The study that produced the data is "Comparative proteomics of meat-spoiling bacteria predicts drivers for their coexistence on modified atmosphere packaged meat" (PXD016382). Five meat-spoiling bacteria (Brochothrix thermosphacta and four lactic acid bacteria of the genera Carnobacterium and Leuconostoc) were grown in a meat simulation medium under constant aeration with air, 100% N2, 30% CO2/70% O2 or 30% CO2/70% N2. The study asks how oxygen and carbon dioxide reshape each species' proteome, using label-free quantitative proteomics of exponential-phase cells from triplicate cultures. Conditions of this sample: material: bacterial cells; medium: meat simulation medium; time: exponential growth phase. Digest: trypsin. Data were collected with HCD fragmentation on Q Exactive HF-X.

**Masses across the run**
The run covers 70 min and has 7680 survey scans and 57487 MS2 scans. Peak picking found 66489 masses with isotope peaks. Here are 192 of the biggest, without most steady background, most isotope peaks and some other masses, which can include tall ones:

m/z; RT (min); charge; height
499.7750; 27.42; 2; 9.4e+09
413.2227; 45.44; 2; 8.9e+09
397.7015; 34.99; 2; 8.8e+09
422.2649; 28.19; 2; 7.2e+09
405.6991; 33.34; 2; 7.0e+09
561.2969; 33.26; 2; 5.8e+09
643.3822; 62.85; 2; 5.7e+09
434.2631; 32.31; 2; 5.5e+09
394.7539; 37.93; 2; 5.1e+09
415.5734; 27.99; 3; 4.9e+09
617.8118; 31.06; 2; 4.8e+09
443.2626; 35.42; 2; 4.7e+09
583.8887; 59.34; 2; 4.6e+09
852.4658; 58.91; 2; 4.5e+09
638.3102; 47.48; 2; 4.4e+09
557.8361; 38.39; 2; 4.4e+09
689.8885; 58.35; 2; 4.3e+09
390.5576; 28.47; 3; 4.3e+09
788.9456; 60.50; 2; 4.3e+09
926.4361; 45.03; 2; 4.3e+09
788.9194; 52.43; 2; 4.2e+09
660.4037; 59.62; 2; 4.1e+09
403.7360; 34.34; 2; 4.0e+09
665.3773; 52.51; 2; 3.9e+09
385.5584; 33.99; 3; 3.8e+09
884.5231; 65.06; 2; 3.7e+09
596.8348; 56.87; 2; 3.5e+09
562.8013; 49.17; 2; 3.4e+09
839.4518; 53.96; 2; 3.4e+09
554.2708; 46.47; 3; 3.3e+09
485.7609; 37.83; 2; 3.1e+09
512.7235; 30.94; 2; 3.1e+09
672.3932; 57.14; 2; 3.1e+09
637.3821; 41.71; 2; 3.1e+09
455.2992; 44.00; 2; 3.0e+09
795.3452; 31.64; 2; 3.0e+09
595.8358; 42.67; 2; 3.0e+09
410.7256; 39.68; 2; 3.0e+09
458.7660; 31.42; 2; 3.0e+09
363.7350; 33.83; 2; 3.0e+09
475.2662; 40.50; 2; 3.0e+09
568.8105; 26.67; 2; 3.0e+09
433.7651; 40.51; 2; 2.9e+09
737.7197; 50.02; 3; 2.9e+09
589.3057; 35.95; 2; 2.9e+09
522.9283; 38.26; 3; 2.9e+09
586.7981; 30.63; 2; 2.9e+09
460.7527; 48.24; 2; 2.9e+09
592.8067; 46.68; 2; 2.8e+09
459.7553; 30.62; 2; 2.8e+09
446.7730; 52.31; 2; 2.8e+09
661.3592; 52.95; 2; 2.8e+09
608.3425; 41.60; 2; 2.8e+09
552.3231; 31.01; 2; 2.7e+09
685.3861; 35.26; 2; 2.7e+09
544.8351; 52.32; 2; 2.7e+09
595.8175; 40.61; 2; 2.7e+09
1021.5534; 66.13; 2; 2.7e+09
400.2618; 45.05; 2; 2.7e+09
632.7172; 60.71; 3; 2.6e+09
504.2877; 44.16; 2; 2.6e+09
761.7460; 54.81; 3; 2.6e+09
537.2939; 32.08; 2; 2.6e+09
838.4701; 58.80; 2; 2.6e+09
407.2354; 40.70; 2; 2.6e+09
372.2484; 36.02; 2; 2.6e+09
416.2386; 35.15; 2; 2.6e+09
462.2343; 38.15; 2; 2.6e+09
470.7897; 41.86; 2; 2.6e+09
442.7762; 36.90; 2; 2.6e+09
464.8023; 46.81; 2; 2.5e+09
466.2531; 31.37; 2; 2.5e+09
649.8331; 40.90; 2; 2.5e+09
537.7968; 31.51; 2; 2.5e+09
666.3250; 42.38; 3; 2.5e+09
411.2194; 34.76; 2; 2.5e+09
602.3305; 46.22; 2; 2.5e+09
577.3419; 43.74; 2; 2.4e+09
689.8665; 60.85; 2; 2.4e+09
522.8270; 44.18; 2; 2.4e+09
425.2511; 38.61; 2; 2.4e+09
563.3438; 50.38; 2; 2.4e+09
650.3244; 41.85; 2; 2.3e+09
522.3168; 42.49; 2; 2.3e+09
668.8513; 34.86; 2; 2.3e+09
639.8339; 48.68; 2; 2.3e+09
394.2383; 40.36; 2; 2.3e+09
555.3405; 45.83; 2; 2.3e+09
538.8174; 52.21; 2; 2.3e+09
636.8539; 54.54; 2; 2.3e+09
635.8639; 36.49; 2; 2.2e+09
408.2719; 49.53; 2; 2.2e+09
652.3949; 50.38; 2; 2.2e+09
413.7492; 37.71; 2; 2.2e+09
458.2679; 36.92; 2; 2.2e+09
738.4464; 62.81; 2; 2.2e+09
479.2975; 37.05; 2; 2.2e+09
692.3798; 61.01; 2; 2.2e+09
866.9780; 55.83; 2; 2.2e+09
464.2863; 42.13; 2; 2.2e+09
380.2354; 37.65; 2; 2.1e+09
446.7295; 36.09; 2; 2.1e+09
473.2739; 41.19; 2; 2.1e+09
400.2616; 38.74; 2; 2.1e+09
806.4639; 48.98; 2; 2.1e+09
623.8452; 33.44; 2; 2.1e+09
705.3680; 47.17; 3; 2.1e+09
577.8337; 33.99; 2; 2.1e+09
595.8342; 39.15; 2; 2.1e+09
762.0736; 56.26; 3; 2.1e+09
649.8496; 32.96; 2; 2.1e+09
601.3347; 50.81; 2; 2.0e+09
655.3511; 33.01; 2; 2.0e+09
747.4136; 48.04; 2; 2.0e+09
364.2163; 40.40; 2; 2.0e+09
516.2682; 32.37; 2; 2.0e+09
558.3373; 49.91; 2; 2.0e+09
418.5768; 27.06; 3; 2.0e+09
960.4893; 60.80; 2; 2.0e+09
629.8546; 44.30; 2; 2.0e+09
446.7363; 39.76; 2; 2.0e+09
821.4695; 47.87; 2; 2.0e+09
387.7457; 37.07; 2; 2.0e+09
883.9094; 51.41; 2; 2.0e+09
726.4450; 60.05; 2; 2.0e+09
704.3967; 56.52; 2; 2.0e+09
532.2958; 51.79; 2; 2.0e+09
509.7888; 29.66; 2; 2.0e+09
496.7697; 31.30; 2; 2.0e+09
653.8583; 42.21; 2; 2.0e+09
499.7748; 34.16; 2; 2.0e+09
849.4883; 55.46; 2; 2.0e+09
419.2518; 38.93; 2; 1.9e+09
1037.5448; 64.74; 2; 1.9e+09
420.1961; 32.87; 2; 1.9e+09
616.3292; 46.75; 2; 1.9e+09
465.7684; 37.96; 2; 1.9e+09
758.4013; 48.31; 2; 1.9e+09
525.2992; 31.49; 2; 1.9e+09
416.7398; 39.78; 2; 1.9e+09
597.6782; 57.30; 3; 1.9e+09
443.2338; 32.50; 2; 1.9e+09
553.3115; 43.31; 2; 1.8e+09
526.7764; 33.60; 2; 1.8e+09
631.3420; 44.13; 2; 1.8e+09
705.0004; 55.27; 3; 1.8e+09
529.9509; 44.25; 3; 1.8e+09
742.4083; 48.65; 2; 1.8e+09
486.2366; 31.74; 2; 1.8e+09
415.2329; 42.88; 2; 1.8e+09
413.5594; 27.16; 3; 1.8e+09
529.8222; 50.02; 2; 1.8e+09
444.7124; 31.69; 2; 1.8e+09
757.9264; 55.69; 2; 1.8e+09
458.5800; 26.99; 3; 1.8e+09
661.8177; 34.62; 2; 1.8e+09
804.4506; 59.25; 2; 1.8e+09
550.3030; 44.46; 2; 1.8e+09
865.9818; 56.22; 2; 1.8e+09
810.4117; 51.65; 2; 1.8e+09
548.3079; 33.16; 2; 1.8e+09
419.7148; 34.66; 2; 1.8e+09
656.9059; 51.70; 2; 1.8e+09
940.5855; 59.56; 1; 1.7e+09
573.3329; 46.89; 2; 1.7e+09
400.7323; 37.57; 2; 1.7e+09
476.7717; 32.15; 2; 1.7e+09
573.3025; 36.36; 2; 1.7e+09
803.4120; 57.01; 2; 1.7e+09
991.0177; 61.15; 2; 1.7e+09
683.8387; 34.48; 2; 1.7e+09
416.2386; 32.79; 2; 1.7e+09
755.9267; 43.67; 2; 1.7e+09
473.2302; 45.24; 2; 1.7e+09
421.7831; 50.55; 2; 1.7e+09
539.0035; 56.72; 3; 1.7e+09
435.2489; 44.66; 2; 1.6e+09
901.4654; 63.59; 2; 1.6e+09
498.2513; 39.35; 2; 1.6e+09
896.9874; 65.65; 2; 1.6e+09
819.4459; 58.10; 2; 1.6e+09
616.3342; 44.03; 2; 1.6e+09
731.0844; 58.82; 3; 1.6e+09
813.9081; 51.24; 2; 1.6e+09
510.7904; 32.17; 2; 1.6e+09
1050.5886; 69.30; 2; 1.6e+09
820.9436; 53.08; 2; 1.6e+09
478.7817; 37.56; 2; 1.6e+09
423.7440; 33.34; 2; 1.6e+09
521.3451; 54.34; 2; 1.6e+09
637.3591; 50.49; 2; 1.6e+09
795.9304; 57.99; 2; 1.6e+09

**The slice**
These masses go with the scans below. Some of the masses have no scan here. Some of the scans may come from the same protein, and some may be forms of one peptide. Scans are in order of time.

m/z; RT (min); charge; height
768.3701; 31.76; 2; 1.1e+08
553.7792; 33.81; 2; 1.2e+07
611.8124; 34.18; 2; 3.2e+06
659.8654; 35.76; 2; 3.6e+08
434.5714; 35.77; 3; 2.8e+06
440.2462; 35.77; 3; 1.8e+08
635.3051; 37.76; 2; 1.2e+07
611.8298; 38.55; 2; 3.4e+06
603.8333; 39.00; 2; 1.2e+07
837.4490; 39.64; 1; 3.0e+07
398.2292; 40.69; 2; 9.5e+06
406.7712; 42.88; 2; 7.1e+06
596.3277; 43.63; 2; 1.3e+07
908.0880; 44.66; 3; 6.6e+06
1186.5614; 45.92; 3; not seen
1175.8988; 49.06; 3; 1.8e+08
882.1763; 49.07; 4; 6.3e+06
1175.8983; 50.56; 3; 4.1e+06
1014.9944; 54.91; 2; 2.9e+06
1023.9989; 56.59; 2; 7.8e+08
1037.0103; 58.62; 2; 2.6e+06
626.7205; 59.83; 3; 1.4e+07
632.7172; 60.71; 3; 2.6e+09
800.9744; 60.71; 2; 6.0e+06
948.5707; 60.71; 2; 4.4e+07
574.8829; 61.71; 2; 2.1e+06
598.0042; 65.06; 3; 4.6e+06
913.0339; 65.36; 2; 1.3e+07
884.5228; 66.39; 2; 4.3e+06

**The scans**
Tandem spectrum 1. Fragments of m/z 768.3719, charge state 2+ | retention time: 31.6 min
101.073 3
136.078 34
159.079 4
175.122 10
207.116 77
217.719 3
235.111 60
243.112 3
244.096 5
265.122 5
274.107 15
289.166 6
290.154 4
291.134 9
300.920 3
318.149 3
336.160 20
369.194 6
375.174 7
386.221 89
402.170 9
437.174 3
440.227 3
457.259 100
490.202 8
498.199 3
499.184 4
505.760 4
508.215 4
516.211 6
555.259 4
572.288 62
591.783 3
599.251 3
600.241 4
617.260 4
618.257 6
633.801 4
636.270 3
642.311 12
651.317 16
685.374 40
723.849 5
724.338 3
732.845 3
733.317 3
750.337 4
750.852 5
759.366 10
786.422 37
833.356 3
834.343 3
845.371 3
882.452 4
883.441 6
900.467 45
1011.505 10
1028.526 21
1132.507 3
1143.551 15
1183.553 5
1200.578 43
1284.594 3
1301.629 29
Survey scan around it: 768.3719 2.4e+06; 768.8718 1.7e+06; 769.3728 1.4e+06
Assigned peaks:
* 101.073 = Imm-Q
* 136.078 = Imm-Y
* 159.079 = int. TG
* 175.122 = y1
* 207.116 = a2
* 235.111 = b2
* 243.112 = int. QN
* 244.096 = int. DQ
* 265.122 = int. YT
* 274.107 = int. TGD
* 289.166 = y2
* 318.149 = b3-H2O
* 336.160 = b3
* 369.194 = y3-NH3
* 375.174 = b4-H2O
* 386.221 = y3
* 402.170 = int. TGDQ
* 437.174 = int. YTGD
* 457.259 = y4
* 490.202 = b5-H2O
* 505.760 = y9-H2O++
* 508.215 = b5
* 555.259 = y5-NH3
* 572.288 = y5
* 591.783 = y11-H2O++
* 618.257 = b6-H2O
* 636.270 = b6
* 642.311 = y12-H2O++
* 651.317 = y12++
* 685.374 = y6
* 723.849 = y13-H2O++
* 724.338 = y13-NH3++
* 732.845 = y13++
* 759.366 = precursor-H2O++
* 786.422 = y7
* 833.356 = b8-H2O
* 834.343 = b8-NH3
* 882.452 = y8-H2O
* 883.441 = y8-NH3
* 900.467 = y8
* 1011.505 = y9-NH3
* 1028.526 = y9
* 1132.507 = b11-H2O
* 1143.551 = y10
* 1183.553 = y11-NH3
* 1200.578 = y11
* 1284.594 = y12-NH3
* 1301.629 = y12
Candidate peptides: {"AYTGDQNTLDAPNR": "99%"}

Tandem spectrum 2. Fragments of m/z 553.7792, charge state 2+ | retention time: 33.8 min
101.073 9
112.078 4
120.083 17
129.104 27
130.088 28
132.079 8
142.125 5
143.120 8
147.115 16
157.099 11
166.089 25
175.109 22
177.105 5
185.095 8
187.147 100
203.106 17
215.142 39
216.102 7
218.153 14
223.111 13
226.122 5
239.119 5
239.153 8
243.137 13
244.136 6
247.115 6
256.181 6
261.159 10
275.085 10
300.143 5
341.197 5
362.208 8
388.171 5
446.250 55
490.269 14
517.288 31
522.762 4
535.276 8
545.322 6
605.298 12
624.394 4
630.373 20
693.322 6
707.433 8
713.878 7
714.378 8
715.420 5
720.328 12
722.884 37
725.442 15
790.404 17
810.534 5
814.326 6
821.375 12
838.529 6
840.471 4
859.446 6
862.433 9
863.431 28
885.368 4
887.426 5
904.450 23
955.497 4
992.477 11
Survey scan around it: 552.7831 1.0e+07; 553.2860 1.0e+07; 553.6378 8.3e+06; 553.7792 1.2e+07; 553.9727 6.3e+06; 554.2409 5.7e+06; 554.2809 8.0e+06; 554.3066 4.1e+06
Assigned peaks:
* 129.104 = y1-H2O
* 130.088 = y1-NH3
* 147.115 = y1
* 175.109 = a2
* 185.095 = b2-H2O
* 203.106 = b2
* 218.153 = y2
* 300.143 = int. APM
* 388.171 = int. NC[Carbamidomethyl]L
* 446.250 = y4
* 517.288 = y5
* 630.373 = y6
* 790.404 = y7
* 887.426 = y8-NH3
* 904.450 = y8
Candidate peptides: {"TTNC[Carbamidomethyl]LAPMAK": "99%"}

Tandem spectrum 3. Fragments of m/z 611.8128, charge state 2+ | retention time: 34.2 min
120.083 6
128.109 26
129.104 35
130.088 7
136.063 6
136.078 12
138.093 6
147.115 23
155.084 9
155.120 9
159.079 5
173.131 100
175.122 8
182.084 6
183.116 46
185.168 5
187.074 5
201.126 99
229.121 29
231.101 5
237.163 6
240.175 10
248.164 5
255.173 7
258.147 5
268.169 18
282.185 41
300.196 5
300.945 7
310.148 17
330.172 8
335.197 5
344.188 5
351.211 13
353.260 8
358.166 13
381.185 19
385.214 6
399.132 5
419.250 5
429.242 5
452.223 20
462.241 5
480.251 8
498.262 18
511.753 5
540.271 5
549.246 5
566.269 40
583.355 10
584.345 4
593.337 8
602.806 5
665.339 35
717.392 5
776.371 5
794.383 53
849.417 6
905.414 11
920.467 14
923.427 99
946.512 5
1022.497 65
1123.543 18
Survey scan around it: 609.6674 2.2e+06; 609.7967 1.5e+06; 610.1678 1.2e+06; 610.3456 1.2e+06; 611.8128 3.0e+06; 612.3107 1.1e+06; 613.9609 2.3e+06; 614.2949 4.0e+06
Assigned peaks:
* 129.104 = y1-H2O
* 130.088 = y1-NH3
* 147.115 = y1
* 173.131 = a2
* 183.116 = b2-H2O
* 201.126 = b2
* 229.121 = int. VE
* 282.185 = b3-H2O
* 300.196 = b3
* 310.148 = y2
* 330.172 = int. TVE
* 358.166 = int. VEE
* 381.185 = y3
* 429.242 = b4
* 452.223 = y4
* 511.753 = y9++
* 540.271 = b5-H2O
* 549.246 = y5-NH3
* 566.269 = y5
* 602.806 = precursor-H2O++
* 665.339 = y6
* 776.371 = y7-H2O
* 794.383 = y7
* 905.414 = y8-H2O
* 923.427 = y8
* 1022.497 = y9
* 1123.543 = y10
Candidate peptides: {"VTVEEVNAAM[Dioxidation]K": "90%"}

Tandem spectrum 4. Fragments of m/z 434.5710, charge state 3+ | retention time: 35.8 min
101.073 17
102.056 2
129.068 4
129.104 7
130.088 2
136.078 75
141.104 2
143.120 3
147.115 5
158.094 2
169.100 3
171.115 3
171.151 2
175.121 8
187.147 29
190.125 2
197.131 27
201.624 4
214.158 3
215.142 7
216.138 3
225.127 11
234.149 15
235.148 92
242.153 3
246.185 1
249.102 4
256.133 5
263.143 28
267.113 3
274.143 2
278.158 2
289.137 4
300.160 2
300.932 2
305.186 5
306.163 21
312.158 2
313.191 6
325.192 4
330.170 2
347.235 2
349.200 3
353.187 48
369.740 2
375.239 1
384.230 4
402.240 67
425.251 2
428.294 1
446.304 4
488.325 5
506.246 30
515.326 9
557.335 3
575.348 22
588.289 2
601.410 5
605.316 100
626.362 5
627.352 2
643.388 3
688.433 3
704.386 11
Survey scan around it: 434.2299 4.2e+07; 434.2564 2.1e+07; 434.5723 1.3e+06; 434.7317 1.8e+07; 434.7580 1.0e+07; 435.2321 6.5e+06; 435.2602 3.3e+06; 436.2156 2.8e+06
Assigned peaks: none
Candidate peptides: unknown

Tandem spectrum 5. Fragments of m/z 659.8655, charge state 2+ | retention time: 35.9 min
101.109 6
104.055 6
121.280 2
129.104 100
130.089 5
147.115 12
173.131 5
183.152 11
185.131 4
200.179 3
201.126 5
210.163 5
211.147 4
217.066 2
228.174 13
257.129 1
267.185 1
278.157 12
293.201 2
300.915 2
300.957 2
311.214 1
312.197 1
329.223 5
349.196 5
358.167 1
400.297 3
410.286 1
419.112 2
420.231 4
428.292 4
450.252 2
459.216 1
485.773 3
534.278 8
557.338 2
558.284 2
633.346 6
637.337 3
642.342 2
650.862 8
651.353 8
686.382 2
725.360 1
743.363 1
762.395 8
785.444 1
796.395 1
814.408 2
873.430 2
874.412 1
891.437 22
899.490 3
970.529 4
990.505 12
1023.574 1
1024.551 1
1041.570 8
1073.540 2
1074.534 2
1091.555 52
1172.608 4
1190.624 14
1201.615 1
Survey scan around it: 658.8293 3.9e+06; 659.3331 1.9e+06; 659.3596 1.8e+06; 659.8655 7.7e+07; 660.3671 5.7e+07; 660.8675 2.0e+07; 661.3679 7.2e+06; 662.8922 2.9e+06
Assigned peaks:
* 101.109 = a1
* 104.055 = Imm-M
* 129.104 = y1-H2O
* 130.089 = y1-NH3
* 147.115 = y1
* 173.131 = int. VT-CO
* 200.179 = a2
* 201.126 = int. VT
* 210.163 = b2-H2O
* 211.147 = b2-NH3
* 228.174 = b2
* 257.129 = int. NAA
* 278.157 = y2
* 311.214 = b3-H2O
* 312.197 = b3-NH3
* 329.223 = b3
* 349.196 = y3
* 358.167 = int. VEE
* 400.297 = a4
* 410.286 = b4-H2O
* 420.231 = y4
* 428.292 = b4
* 450.252 = b8++
* 459.216 = int. TVEE
* 485.773 = b9++
* 534.278 = y5
* 557.338 = b5
* 633.346 = y6
* 650.862 = precursor-H2O++
* 651.353 = precursor-NH3++
* 686.382 = b6
* 762.395 = y7
* 785.444 = b7
* 873.430 = y8-H2O
* 874.412 = y8-NH3
* 891.437 = y8
* 899.490 = b8
* 970.529 = b9
* 990.505 = y9
* 1024.551 = b10-NH3
* 1041.570 = b10
* 1073.540 = y10-H2O
* 1074.534 = y10-NH3
* 1091.555 = y10
* 1172.608 = b11
* 1190.624 = y11
Candidate peptides: {"KVTVEEVNAAMK": "99%"}

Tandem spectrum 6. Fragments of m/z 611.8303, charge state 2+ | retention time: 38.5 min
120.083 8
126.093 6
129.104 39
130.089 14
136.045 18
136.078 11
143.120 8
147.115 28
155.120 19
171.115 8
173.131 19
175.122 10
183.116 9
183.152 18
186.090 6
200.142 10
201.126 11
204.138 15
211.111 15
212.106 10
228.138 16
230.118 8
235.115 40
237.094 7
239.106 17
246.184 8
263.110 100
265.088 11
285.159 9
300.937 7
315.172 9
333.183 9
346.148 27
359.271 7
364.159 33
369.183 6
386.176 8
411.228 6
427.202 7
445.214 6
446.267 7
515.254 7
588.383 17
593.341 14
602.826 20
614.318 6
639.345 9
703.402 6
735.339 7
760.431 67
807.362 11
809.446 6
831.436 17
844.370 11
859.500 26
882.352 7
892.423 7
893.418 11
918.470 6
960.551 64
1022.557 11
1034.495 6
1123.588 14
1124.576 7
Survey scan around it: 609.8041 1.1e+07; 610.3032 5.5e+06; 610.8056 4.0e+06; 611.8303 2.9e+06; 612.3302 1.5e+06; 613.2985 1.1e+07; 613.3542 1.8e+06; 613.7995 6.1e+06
Assigned peaks:
* 129.104 = y1-H2O
* 130.089 = y1-NH3
* 147.115 = y1
* 173.131 = int. TV-CO
* 183.116 = int. TV-H2O
* 201.126 = int. TV
* 212.106 = int. TQ-H2O
* 230.118 = int. TQ
* 235.115 = a2
* 237.094 = int. M[Dioxidation]T-CO
* 246.184 = y2
* 263.110 = b2
* 265.088 = int. M[Dioxidation]T
* 346.148 = b3-H2O
* 359.271 = y3
* 364.159 = b3
* 445.214 = b4-H2O
* 588.383 = y5
* 602.826 = precursor-H2O++
* 703.402 = y6
* 760.431 = y7
* 859.500 = y8
* 960.551 = y9
* 1123.588 = y10
Candidate peptides: {"VM[Dioxidation]TVGDTQLVK": "90%"}

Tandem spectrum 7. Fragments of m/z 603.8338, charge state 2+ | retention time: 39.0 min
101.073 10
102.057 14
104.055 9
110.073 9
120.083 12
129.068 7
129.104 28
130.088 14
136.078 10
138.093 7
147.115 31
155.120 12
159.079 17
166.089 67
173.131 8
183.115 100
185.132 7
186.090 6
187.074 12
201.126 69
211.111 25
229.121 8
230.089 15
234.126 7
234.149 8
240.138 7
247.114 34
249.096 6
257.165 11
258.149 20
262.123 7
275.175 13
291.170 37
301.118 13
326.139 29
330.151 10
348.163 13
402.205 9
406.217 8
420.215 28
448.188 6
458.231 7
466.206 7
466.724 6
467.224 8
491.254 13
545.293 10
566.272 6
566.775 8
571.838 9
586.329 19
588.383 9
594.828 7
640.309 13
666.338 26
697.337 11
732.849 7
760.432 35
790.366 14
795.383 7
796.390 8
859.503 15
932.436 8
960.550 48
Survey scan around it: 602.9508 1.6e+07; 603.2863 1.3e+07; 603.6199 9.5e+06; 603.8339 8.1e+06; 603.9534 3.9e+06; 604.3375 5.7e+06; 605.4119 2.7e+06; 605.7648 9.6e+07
Compared with scan 6, this peptide measures about 15.99 Da lighter. Recurring here: scan 6's y1, y5, y7, y8 and y9. Shifted by that mass: that scan's b2 to 247.114, b3 to 348.163.
Assigned peaks:
* 101.073 = Imm-Q
* 104.055 = Imm-M
* 129.104 = y1-H2O
* 130.088 = y1-NH3
* 147.115 = y1
* 183.115 = b2-CH4SO
* 240.138 = int. TVG-H2O
* 247.114 = b2
* 258.149 = int. TVG
* 330.151 = b3-H2O
* 348.163 = b3
* 458.231 = int. DTQL
* 545.293 = y10-H2O++
* 588.383 = y5
* 594.828 = precursor-H2O++
* 760.432 = y7
* 859.503 = y8
* 960.550 = y9
Candidate peptides: {"VM[Oxidation]TVGDTQLVK": "99%"}

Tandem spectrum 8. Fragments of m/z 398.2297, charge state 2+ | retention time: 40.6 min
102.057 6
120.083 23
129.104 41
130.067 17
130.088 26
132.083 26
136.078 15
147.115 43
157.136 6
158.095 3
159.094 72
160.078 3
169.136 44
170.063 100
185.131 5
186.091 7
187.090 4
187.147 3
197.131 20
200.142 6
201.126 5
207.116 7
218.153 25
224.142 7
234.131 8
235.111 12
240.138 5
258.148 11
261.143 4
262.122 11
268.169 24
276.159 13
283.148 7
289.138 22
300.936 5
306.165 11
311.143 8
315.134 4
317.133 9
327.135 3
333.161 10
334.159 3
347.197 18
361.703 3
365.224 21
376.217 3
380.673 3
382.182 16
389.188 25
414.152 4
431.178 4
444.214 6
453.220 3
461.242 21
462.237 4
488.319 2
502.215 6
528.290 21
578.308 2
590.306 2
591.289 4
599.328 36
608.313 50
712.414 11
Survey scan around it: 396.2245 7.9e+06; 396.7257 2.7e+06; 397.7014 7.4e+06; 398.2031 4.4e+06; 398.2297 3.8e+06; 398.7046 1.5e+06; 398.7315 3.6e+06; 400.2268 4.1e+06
Assigned peaks:
* 120.083 = Imm-F
* 129.104 = y1-H2O
* 130.088 = y1-NH3
* 136.078 = Imm-Y
* 147.115 = y1
* 169.136 = a2
* 197.131 = b2
* 200.142 = y2-H2O
* 201.126 = y2-NH3
* 218.153 = y2
* 268.169 = b3
* 365.224 = y3
* 382.182 = int. AYF
* 453.220 = int. AYFA
* 528.290 = y4
* 578.308 = b5
* 599.328 = y5
* 712.414 = y6
Candidate peptides: {"T[Dehydrated]LAYFAK": "90%"}

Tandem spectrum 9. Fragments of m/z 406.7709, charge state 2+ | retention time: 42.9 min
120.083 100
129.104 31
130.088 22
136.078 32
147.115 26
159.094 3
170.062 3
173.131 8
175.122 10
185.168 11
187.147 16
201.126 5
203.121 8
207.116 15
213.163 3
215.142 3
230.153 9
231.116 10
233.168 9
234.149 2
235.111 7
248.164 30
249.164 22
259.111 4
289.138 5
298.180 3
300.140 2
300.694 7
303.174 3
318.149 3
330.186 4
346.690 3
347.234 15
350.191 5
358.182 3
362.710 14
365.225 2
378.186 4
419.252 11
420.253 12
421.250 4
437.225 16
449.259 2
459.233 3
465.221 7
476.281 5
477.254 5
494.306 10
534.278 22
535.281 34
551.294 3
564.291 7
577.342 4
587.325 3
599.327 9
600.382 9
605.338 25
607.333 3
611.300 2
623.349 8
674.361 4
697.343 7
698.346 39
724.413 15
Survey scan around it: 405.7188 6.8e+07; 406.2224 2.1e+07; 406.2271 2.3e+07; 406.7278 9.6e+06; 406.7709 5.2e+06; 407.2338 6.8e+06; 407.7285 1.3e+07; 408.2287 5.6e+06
Assigned peaks: none
Candidate peptides: not identified

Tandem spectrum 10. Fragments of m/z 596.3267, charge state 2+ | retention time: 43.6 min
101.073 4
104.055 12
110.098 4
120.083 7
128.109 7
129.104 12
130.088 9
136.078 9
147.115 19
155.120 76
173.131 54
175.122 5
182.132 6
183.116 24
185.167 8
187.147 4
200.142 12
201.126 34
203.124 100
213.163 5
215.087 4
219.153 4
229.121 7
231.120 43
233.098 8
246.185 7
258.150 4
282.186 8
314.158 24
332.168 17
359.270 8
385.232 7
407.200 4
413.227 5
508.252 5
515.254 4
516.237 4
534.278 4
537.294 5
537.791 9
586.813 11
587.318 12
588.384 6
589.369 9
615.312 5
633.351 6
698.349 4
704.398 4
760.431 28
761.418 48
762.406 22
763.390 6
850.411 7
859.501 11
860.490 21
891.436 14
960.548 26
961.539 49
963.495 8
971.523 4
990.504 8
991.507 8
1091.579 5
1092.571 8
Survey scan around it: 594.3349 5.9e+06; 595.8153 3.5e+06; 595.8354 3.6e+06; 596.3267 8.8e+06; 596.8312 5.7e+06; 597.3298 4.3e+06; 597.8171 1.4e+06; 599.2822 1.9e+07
Compared with scan 6, this peptide measures about 31.01 Da lighter. The peaks in common include that scan's y1, y2 and y3. Shifted by that mass: that scan's y10 to 1092.571.
Assigned peaks:
* 104.055 = Imm-M
* 129.104 = y1-H2O
* 130.088 = y1-NH3
* 147.115 = y1
* 203.124 = a2
* 231.120 = b2
* 246.185 = y2
* 258.150 = int. TVG
* 314.158 = b3-H2O
* 332.168 = b3
* 359.270 = y3
* 413.227 = b4-H2O
* 537.791 = y10-H2O++
* 587.318 = precursor-H2O++
* 589.369 = y5
* 704.398 = y6
* 761.418 = y7
* 860.490 = y8
* 961.539 = y9
* 1092.571 = y10
Candidate peptides: {"VMTVGDTQ[Deamidated]LVK": "95%"}

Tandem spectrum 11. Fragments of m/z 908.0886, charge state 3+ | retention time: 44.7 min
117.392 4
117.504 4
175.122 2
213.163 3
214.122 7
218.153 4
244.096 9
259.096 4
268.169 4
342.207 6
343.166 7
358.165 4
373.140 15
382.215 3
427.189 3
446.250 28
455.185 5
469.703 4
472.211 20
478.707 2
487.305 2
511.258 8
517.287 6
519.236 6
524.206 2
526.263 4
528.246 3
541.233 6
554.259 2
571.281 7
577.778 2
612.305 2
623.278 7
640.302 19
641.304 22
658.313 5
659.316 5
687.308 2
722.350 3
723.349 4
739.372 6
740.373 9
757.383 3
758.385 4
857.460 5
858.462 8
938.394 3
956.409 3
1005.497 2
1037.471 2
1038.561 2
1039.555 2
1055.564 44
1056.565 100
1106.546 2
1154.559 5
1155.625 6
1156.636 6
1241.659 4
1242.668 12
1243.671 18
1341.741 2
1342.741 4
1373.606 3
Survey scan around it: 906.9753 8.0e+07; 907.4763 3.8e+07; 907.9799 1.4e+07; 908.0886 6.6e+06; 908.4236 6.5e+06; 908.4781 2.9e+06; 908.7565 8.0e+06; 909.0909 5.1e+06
Compared with scan 2, this peptide measures about 1615.70 Da heavier. The peaks in common include that scan's y2, y4 and y5.
Assigned peaks:
* 218.153 = y2
* 446.250 = y4
* 469.703 = b9-H2O++
* 478.707 = b9++
* 517.287 = y5
* 519.236 = b10-H2O++
* 528.246 = b10++
* 577.778 = b11++
* 938.394 = b9-H2O
* 956.409 = b9
* 1005.497 = y9
* 1037.471 = b10-H2O
* 1106.546 = y10
* 1154.559 = b11
Candidate peptides: {"HSELDGSETVVSGASC[Carbamidomethyl]TTNC[Carbamidomethyl]LAPMAK": "90%"}

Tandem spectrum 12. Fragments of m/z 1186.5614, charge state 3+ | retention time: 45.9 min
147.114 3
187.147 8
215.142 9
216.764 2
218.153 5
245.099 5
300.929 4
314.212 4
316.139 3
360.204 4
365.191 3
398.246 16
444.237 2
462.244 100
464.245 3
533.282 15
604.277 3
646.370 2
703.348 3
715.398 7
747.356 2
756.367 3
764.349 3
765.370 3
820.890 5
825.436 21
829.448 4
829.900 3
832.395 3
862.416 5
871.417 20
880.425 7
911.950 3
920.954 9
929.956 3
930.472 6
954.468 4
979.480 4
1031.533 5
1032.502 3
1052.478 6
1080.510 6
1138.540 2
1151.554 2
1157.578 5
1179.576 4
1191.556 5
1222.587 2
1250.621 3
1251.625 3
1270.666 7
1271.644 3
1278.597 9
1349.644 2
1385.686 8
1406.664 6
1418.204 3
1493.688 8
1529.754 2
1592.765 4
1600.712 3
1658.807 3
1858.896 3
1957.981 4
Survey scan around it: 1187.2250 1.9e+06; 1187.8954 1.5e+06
Assigned peaks: none
Candidate peptides: not identified

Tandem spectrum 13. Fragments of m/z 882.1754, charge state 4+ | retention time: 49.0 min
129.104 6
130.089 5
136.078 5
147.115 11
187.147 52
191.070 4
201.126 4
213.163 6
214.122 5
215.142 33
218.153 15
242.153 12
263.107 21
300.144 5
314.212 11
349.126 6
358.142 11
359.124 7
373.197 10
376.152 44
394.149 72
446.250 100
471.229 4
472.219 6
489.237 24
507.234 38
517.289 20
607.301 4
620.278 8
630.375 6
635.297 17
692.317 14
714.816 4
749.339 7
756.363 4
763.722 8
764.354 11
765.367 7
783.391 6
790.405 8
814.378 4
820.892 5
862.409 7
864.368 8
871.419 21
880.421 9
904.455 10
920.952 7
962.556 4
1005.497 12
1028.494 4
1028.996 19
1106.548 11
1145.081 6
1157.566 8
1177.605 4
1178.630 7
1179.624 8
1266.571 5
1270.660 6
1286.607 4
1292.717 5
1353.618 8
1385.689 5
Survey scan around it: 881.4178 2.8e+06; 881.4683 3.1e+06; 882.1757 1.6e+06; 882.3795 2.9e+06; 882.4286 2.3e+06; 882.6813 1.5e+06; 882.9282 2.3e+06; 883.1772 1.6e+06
Against scan 11, this peptide measures about 803.43 Da heavier. Recurring here: scan 11's y2, y4, y5, y9 and y10. Shifted by that mass, divided by the ion's charge: scan 11's b9++ to 880.421 (b16++ here).
Assigned peaks:
* 129.104 = y1-H2O
* 130.089 = y1-NH3
* 136.078 = Imm-Y
* 147.115 = y1
* 187.147 = a2
* 201.126 = y2-NH3
* 213.163 = int. IV
* 214.122 = int. NV
* 215.142 = b2
* 218.153 = y2
* 300.144 = int. APM
* 314.212 = b3
* 446.250 = y4
* 517.289 = y5
* 630.375 = y6
* 756.363 = b14-H2O++
* 765.367 = b14++
* 790.405 = y7
* 820.892 = b15-H2O++
* 871.419 = b16-H2O++
* 880.421 = b16++
* 904.455 = y8
* 920.952 = b17-H2O++
* 1005.497 = y9
* 1106.548 = y10
* 1157.566 = b10
* 1266.571 = y11
* 1270.660 = b11
* 1353.618 = y12
* 1385.689 = b12
Candidate peptides: {"TIVYNVNHSELDGSETVVSGASC[Carbamidomethyl]TTNC[Carbamidomethyl]LAPMAK": "99%"}

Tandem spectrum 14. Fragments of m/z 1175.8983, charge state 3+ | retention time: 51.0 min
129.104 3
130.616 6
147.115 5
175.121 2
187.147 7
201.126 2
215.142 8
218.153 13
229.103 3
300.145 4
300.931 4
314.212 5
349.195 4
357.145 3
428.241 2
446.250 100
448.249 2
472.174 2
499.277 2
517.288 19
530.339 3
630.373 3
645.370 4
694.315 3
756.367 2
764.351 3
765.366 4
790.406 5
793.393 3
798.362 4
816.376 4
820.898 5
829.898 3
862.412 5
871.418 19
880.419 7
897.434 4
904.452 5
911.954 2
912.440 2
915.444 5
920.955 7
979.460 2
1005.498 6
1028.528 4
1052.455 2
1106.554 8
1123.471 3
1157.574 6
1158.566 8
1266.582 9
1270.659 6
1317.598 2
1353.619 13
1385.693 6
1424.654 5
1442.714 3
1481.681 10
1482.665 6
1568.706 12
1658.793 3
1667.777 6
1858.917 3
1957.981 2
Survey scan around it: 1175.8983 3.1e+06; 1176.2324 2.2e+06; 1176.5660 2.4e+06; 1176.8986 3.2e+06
Same neutral mass as scan 13, at another charge, but 2 min later. The peaks in common include scan 13's y5, y6, y7, y8, y9, y10, y11 and y12.
Assigned peaks:
* 129.104 = y1-H2O
* 147.115 = y1
* 187.147 = a2
* 201.126 = y2-NH3
* 215.142 = b2
* 218.153 = y2
* 229.103 = int. PM
* 314.212 = b3
* 349.195 = y3
* 428.241 = y4-H2O
* 446.250 = y4
* 517.288 = y5
* 630.373 = y6
* 756.367 = b14-H2O++
* 790.406 = y7
* 820.898 = b15-H2O++
* 829.898 = b15++
* 871.418 = b16-H2O++
* 880.419 = b16++
* 904.452 = y8
* 920.955 = b17-H2O++
* 1005.498 = y9
* 1028.528 = b9
* 1106.554 = y10
* 1157.574 = b10
* 1266.582 = y11
* 1270.659 = b11
* 1353.619 = y12
* 1385.693 = b12
* 1424.654 = y13
* 1442.714 = b13
* 1481.681 = y14
* 1568.706 = y15
* 1658.793 = b15
* 1667.777 = y16
* 1858.917 = b17
* 1957.981 = b18
Candidate peptides: {"TIVYNVNHSELDGSETVVSGASC[Carbamidomethyl]TTNC[Carbamidomethyl]LAPMAK": "99%"}

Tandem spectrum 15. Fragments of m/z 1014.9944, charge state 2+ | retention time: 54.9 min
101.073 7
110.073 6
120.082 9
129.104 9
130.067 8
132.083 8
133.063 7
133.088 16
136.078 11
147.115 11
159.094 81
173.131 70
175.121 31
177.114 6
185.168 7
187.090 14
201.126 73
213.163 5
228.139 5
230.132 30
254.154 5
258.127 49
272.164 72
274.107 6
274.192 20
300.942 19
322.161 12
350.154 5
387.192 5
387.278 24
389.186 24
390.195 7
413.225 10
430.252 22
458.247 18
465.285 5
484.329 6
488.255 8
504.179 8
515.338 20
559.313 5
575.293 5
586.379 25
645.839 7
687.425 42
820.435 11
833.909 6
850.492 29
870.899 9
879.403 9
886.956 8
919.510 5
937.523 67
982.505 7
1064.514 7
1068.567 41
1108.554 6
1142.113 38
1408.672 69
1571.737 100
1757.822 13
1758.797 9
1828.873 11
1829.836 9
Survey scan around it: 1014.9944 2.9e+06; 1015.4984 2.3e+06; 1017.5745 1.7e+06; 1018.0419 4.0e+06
Assigned peaks:
* 101.073 = Imm-Q
* 136.078 = Imm-Y
* 159.094 = Imm-W
* 173.131 = a2
* 175.121 = y1
* 185.168 = int. LV-CO
* 201.126 = b2
* 213.163 = int. LV
* 230.132 = int. AW-CO
* 254.154 = b3-H2O
* 258.127 = int. AW
* 272.164 = b3
* 274.192 = y2
* 322.161 = int. WY-CO
* 350.154 = int. WY
* 387.278 = y3
* 430.252 = a4
* 458.247 = b4
* 504.179 = int. YD[Dehydrated]NE
* 515.338 = y4
* 586.379 = y5
* 687.425 = y6
* 850.492 = y7
* 870.899 = y14-NH3++
* 919.510 = y8-H2O
* 937.523 = y8
* 1068.567 = y9
* 1408.672 = y12
* 1571.737 = y13
* 1757.822 = y14
* 1828.873 = y15
Candidate peptides: {"TVAWYD[Dehydrated]NEMSYTAQLVR": "60%", "TVAWYDNE[Dehydrated]MSYTAQLVR": "30%"}

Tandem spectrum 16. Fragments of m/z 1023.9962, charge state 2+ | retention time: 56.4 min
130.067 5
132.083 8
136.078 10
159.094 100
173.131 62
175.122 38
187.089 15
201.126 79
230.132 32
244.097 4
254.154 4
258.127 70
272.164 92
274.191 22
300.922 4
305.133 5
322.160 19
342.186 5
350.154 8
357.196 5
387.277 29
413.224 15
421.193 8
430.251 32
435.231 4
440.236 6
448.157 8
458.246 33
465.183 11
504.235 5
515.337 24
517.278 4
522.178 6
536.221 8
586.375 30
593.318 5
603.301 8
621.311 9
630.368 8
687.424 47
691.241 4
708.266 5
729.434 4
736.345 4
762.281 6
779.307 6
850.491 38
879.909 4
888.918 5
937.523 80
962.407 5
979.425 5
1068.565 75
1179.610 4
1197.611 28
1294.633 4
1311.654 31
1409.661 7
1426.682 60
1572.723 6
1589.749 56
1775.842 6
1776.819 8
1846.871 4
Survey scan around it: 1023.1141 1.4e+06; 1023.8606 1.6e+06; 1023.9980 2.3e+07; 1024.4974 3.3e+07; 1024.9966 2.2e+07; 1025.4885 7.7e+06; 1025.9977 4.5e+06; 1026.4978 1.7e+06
Assigned peaks:
* 136.078 = Imm-Y
* 159.094 = Imm-W
* 173.131 = a2
* 175.122 = y1
* 201.126 = b2
* 230.132 = int. AW-CO
* 244.097 = int. NE
* 254.154 = b3-H2O
* 258.127 = int. AW
* 272.164 = b3
* 274.191 = y2
* 322.160 = int. WY-CO
* 350.154 = int. WY
* 357.196 = int. VAW
* 387.277 = y3
* 421.193 = int. AWY
* 430.251 = a4
* 440.236 = b4-H2O
* 458.246 = b4
* 465.183 = int. WYD
* 515.337 = y4
* 536.221 = int. AWYD
* 586.375 = y5
* 593.318 = a5
* 603.301 = b5-H2O
* 621.311 = b5
* 687.424 = y6
* 736.345 = b6
* 850.491 = y7
* 879.909 = y14-NH3++
* 937.523 = y8
* 962.407 = b8-NH3
* 979.425 = b8
* 1068.565 = y9
* 1179.610 = y10-H2O
* 1197.611 = y10
* 1294.633 = y11-NH3
* 1311.654 = y11
* 1409.661 = y12-NH3
* 1426.682 = y12
* 1572.723 = y13-NH3
* 1589.749 = y13
* 1775.842 = y14
* 1846.871 = y15
Candidate peptides: {"TVAWYDNEMSYTAQLVR": "99%"}

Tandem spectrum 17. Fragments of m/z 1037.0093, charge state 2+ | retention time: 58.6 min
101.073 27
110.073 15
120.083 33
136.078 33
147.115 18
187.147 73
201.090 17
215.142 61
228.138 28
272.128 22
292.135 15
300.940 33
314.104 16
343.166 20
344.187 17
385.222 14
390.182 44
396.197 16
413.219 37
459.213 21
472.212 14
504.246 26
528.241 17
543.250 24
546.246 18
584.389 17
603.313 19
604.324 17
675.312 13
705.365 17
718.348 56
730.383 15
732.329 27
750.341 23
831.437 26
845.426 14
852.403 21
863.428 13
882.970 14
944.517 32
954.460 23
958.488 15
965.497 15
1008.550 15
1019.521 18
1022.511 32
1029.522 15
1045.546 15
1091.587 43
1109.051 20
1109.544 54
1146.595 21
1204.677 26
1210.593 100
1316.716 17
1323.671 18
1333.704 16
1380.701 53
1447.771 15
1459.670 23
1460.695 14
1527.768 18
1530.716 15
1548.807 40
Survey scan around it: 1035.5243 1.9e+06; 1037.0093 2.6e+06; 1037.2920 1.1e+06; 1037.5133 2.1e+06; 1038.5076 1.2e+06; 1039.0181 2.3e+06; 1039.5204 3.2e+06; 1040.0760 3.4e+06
Assigned peaks:
* 110.073 = Imm-H
* 120.083 = Imm-F
* 136.078 = Imm-Y
* 187.147 = a2
* 215.142 = b2
* 292.135 = int. SFG
* 344.187 = b3
* 390.182 = y3
* 459.213 = b4
* 528.241 = b5-H2O
* 546.246 = b5
* 675.312 = b6-H2O
* 705.365 = y6
* 732.329 = b7-H2O
* 750.341 = b7
* 852.403 = y7
* 863.428 = b8
* 965.497 = y8
* 1022.511 = y9
* 1045.546 = y10-CH4SO
* 1109.544 = y10
* 1146.595 = y11-CH4SO
* 1210.593 = y11
* 1323.671 = y12
* 1380.701 = y13
* 1527.768 = y14
Candidate peptides: {"TLEDSFGITSGLM[Oxidation]TTIHAY": "99%"}

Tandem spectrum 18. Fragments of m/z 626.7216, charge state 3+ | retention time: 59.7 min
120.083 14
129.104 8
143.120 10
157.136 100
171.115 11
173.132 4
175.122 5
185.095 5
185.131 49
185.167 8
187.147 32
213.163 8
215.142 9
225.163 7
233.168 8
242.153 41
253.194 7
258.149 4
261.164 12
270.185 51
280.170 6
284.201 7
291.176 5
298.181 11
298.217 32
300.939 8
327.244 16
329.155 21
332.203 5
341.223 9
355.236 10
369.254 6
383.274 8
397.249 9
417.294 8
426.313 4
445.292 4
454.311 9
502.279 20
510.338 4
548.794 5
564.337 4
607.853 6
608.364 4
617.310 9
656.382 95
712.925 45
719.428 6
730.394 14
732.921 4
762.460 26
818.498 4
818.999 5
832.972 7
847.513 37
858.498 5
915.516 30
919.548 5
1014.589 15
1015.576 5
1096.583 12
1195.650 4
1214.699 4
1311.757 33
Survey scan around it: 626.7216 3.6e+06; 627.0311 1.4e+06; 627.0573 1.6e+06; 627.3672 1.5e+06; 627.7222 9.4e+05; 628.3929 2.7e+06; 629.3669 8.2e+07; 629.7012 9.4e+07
Assigned peaks:
* 143.120 = int. IG-CO
* 157.136 = a2
* 171.115 = int. IG
* 175.122 = y1
* 185.095 = int. PS
* 185.131 = b2
* 185.167 = int. LV-CO
* 213.163 = int. LV
* 242.153 = b3
* 270.185 = int. GLV
* 280.170 = int. LPS-H2O
* 284.201 = int. IGL
* 298.181 = int. LPS
* 327.244 = a4
* 355.236 = b4
* 383.274 = int. IGLV
* 397.249 = int. VLPS
* 426.313 = a5
* 454.311 = b5
* 502.279 = y5
* 564.337 = y11++
* 607.853 = y12++
* 617.310 = y6
* 656.382 = y13++
* 712.925 = y14++
* 730.394 = y7
* 762.460 = y15++
* 818.999 = y16++
* 847.513 = y17++
* 858.498 = y8
* 915.516 = y9
* 1014.589 = y10
* 1214.699 = y12
* 1311.757 = y13
Candidate peptides: {"AIGLVLPSLVGKLDGAAQR": "99%"}

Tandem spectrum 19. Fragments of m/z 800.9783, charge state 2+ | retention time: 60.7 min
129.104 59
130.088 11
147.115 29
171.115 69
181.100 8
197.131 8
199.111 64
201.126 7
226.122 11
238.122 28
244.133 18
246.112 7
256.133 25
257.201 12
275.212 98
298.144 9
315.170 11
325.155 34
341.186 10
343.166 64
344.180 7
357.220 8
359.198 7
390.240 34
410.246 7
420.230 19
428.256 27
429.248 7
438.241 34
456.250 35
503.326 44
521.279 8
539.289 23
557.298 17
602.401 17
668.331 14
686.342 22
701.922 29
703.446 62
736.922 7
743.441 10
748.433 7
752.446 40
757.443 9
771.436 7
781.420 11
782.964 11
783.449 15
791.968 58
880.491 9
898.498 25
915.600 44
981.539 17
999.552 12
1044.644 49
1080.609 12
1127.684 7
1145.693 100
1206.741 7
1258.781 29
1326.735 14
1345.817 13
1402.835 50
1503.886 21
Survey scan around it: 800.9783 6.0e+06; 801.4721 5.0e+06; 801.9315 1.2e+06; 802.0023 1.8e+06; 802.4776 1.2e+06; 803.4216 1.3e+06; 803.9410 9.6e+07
Assigned peaks:
* 129.104 = y1-H2O
* 130.088 = y1-NH3
* 147.115 = y1
* 171.115 = a2
* 181.100 = b2-H2O
* 199.111 = b2
* 201.126 = int. SL
* 238.122 = b3-H2O
* 244.133 = int. DK
* 246.112 = int. TGS
* 256.133 = b3
* 257.201 = y2-H2O
* 275.212 = y2
* 315.170 = a4
* 325.155 = b4-H2O
* 343.166 = b4
* 357.220 = int. LDK
* 359.198 = int. TGSL
* 390.240 = y3
* 428.256 = a5
* 438.241 = b5-H2O
* 456.250 = b5
* 503.326 = y4
* 539.289 = b6-H2O
* 557.298 = b6
* 602.401 = y5
* 668.331 = b7-H2O
* 686.342 = b7
* 701.922 = y13++
* 703.446 = y6
* 743.441 = y14-H2O++
* 752.446 = y14++
* 781.420 = b8-H2O
* 791.968 = precursor-H2O++
* 880.491 = b9-H2O
* 898.498 = b9
* 915.600 = y8
* 981.539 = b10-H2O
* 999.552 = b10
* 1044.644 = y9
* 1080.609 = b11-H2O
* 1127.684 = y10-H2O
* 1145.693 = y10
* 1258.781 = y11
* 1326.735 = b13
* 1345.817 = y12
* 1402.835 = y13
* 1503.886 = y14
Candidate peptides: {"PTGSLTELVTVLDKK": "99%"}

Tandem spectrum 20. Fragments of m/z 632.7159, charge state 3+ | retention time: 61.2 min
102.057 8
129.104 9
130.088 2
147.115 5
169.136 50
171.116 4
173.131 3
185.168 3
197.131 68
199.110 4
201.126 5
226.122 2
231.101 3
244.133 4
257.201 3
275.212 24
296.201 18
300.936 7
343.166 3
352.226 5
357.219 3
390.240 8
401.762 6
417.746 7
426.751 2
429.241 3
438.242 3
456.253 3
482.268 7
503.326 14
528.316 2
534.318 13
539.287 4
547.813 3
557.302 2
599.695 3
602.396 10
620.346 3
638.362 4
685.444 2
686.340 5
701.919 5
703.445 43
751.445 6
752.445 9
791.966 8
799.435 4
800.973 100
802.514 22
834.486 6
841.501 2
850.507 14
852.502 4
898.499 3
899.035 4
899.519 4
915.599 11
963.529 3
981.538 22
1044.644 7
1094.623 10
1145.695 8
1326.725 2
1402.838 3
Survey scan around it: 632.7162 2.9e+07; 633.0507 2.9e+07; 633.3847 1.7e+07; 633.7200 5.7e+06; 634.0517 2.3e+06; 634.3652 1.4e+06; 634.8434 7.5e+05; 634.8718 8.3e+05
Compared with scan 19, this peptide measures about 295.18 Da heavier. The two peak together, so the shorter may have broken off the longer in the ion source. Recurring here: that scan's y5, y6, y8, y9, y10, y13, y13++ and y14++. Shifted by that mass: that scan's b4 to 638.362 (b7 here), b5 to 751.445 (b8 here), b7 to 981.538 (b10 here).
Assigned peaks:
* 102.057 = Imm-E
* 129.104 = y1-H2O
* 130.088 = y1-NH3
* 147.115 = y1
* 169.136 = a2
* 171.116 = int. PT-CO
* 173.131 = int. SL-CO
* 197.131 = b2
* 199.110 = int. PT
* 201.126 = int. SL
* 231.101 = int. TE
* 244.133 = int. DK
* 257.201 = y2-H2O
* 275.212 = y2
* 296.201 = b3
* 343.166 = int. PTGS
* 352.226 = y6++
* 357.219 = int. LDK
* 390.240 = y3
* 401.762 = y7++
* 429.241 = int. TVLD
* 456.253 = int. PTGSL
* 503.326 = y4
* 534.318 = y15+++
* 539.287 = int. PVPTGS
* 557.302 = int. PTGSLT
* 599.695 = y17+++
* 602.396 = y5
* 620.346 = b7-H2O
* 638.362 = b7
* 701.919 = y13++
* 703.445 = y6
* 751.445 = b8
* 752.445 = y14++
* 791.966 = y15-H2O++
* 800.973 = y15++
* 802.514 = y7
* 834.486 = b9-H2O
* 841.501 = y16-H2O++
* 850.507 = y16++
* 852.502 = b9
* 899.035 = y17++
* 915.599 = y8
* 963.529 = b10-H2O
* 981.538 = b10
* 1044.644 = y9
* 1094.623 = b11
* 1145.695 = y10
* 1402.838 = y13
Candidate peptides: {"VPVPTGSLTELVTVLDKK": "99%"}

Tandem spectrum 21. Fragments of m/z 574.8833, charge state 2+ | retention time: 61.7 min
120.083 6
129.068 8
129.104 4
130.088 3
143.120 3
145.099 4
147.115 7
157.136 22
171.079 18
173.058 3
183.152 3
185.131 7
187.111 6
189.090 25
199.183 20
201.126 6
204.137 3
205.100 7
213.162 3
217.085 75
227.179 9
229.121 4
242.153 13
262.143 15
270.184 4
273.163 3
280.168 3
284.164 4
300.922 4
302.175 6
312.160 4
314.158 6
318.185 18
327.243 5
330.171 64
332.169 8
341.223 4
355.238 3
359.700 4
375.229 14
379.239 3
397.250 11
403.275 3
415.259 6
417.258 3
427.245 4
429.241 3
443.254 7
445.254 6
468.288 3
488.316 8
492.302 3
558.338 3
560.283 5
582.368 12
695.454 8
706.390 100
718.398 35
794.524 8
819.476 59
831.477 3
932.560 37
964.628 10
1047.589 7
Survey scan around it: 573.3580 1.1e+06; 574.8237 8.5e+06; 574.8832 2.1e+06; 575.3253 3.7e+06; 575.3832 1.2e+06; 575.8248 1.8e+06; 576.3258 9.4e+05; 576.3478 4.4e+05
Assigned peaks:
* 129.104 = y1-H2O
* 130.088 = y1-NH3
* 147.115 = y1
* 157.136 = a2
* 185.131 = b2
* 187.111 = y2-NH3
* 204.137 = y2
* 242.153 = b3
* 327.243 = a4
* 355.238 = b4
* 468.288 = y5-NH3
* 582.368 = y6
* 695.454 = y7
* 794.524 = y8
* 964.628 = y10
Candidate peptides: {"AIGLVLPS[Dehydrated]LVGK": "40%"}

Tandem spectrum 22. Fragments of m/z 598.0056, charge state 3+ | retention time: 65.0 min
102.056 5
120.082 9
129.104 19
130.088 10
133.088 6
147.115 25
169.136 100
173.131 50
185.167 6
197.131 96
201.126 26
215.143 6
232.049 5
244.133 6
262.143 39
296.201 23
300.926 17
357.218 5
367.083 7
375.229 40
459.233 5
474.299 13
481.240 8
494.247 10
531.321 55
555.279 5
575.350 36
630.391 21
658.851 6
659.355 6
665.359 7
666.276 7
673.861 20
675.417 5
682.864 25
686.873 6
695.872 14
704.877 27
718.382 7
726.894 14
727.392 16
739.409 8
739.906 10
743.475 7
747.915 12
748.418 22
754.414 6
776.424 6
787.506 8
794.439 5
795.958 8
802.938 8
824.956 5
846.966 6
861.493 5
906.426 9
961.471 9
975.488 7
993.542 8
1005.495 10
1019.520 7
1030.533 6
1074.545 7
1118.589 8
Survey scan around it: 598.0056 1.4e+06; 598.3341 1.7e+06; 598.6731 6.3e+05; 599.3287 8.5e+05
Against scan 20, this peptide measures about 104.13 Da lighter. Shared peaks include that scan's b2, b3 and y1. Shifted by that mass, divided by the ion's charge: that scan's y17++ to 846.966 (y16++ here).
Assigned peaks:
* 129.104 = y1-H2O
* 130.088 = y1-NH3
* 147.115 = y1
* 169.136 = a2
* 173.131 = int. SL-CO
* 197.131 = b2
* 201.126 = int. SL
* 215.143 = int. LT
* 244.133 = y2-H2O
* 262.143 = y2
* 296.201 = b3
* 357.218 = y3-H2O
* 375.229 = y3
* 474.299 = y4
* 575.350 = y5
* 739.906 = y14-H2O++
* 787.506 = y7
* 846.966 = y16++
* 1005.495 = b10
* 1118.589 = b11
Candidate peptides: {"VPVPTGSLTELVTVLDK and an aluminium ion in place of three protons (+23.958 Da), position not fixed by the fragments": "90%"}

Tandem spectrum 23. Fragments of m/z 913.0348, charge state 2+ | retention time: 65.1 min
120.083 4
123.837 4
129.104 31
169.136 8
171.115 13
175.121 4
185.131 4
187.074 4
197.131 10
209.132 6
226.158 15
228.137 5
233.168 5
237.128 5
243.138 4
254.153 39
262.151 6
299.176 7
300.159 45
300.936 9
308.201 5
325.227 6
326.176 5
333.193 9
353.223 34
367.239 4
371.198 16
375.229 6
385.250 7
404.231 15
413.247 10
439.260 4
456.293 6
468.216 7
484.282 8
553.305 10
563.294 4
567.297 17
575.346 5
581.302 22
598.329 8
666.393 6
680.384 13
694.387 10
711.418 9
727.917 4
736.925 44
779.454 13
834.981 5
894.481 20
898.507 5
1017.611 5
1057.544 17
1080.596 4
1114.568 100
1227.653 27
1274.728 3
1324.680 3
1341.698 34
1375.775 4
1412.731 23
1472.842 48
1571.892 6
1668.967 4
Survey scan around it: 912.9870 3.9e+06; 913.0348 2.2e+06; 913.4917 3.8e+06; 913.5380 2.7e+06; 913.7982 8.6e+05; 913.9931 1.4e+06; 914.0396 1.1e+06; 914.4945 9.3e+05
Assigned peaks:
* 129.104 = a1
* 226.158 = a2
* 254.153 = b2
* 325.227 = a3
* 353.223 = b3
* 375.229 = y3
* 575.346 = y5
* 727.917 = y14-H2O++
* 736.925 = y14++
* 834.981 = y16++
* 1274.728 = y12
* 1375.775 = y13
* 1472.842 = y14
* 1668.967 = y16
Candidate peptides: {"[Carbamidomethyl]-VPVPTGSLTELVTVLDK": "40%"}

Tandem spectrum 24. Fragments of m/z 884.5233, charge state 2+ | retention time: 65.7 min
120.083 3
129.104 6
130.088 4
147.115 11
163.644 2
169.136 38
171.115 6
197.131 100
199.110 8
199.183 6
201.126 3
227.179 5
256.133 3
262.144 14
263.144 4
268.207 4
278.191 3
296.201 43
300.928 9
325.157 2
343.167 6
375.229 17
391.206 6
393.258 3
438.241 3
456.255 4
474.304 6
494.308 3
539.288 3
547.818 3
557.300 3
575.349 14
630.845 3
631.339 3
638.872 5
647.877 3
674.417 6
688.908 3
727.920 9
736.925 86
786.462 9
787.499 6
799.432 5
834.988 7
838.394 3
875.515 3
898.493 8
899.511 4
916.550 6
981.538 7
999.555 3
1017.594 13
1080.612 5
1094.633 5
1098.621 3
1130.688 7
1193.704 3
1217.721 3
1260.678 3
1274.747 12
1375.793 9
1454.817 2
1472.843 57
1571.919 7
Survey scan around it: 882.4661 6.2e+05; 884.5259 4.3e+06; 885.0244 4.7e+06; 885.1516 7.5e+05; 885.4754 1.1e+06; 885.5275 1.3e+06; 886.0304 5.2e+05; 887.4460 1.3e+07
Relative to scan 22, this peptide measures about 23.96 Da lighter. Recurring here: that scan's b2, b3, y1, y2, y3, y4, y5 and y7. Shifted by that mass, divided by the ion's charge: that scan's b10 to 981.538, b11 to 1094.633, y16++ to 834.988.
Assigned peaks:
* 129.104 = y1-H2O
* 130.088 = y1-NH3
* 147.115 = y1
* 169.136 = a2
* 171.115 = int. PT-CO
* 197.131 = b2
* 199.110 = int. PT
* 201.126 = int. SL
* 256.133 = int. PTG
* 262.144 = y2
* 268.207 = a3
* 278.191 = b3-H2O
* 296.201 = b3
* 343.167 = int. PTGS
* 375.229 = y3
* 393.258 = b4
* 456.255 = int. PTGSL
* 474.304 = y4
* 494.308 = b5
* 539.288 = int. PVPTGS
* 557.300 = int. PTGSLT
* 575.349 = y5
* 674.417 = y6
* 727.920 = y14-H2O++
* 736.925 = y14++
* 786.462 = y15++
* 787.499 = y7
* 834.988 = y16++
* 875.515 = precursor-H2O++
* 916.550 = y8
* 981.538 = b10
* 1017.594 = y9
* 1094.633 = b11
* 1130.688 = y10
* 1193.704 = b12
* 1217.721 = y11
* 1274.747 = y12
* 1375.793 = y13
* 1472.843 = y14
* 1571.919 = y15
Candidate peptides: {"VPVPTGSLTELVTVLDK": "99%"}

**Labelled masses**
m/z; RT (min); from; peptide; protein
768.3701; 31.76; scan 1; AYTGDQNTLDAPNR; gap
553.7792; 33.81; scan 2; TTNC[Carbamidomethyl]LAPMAK; gap
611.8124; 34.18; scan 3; VTVEEVNAAM[Dioxidation]K; gap
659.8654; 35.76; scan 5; KVTVEEVNAAMK; gap
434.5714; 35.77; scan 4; not assigned; -
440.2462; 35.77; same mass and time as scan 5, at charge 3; KVTVEEVNAAMK; gap
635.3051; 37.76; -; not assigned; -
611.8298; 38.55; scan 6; VM[Dioxidation]TVGDTQLVK; gap
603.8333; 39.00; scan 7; VM[Oxidation]TVGDTQLVK; gap
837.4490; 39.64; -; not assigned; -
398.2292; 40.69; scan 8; T[Dehydrated]LAYFAK; gap
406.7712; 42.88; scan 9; not assigned; -
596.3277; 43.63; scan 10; VMTVGDTQ[Deamidated]LVK; gap
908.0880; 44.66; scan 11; HSELDGSETVVSGASC[Carbamidomethyl]TTNC[Carbamidomethyl]LAPMAK; gap
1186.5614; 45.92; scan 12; not assigned; -
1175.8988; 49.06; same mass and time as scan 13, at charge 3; TIVYNVNHSELDGSETVVSGASC[Carbamidomethyl]TTNC[Carbamidomethyl]LAPMAK; gap
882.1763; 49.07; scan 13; TIVYNVNHSELDGSETVVSGASC[Carbamidomethyl]TTNC[Carbamidomethyl]LAPMAK; gap
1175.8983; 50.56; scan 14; TIVYNVNHSELDGSETVVSGASC[Carbamidomethyl]TTNC[Carbamidomethyl]LAPMAK; gap
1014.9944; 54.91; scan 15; TVAWYD[Dehydrated]NEMSYTAQLVR (site uncertain); gap
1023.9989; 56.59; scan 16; TVAWYDNEMSYTAQLVR; gap
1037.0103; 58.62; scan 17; TLEDSFGITSGLM[Oxidation]TTIHAY; gap
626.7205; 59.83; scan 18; AIGLVLPSLVGKLDGAAQR; gap
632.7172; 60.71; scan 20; VPVPTGSLTELVTVLDKK; gap
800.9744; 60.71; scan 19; PTGSLTELVTVLDKK; gap
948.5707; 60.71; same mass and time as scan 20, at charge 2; VPVPTGSLTELVTVLDKK; gap
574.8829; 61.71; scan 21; AIGLVLPS[Dehydrated]LVGK (only a guess); gap, if the peptide is right
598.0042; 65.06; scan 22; VPVPTGSLTELVTVLDK and an aluminium ion in place of three protons (+23.958 Da), position not fixed by the fragments; gap
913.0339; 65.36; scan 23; [Carbamidomethyl]-VPVPTGSLTELVTVLDK (only a guess); gap, if the peptide is right
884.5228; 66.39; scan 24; VPVPTGSLTELVTVLDK; gap

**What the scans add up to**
- Scans 1, 2, 3, 5, 6, 7, 8, 10, 11, 13, 14, 15, 16, 17, 18, 19, 20, 22 and 24: 14 peptides of Glyceraldehyde-3-phosphate dehydrogenase (gap, A0A1D2K175). These scans cover residues 129-192, 216-263 and 301-335 of its 338 residues. Scans 21 and 23 may belong here too.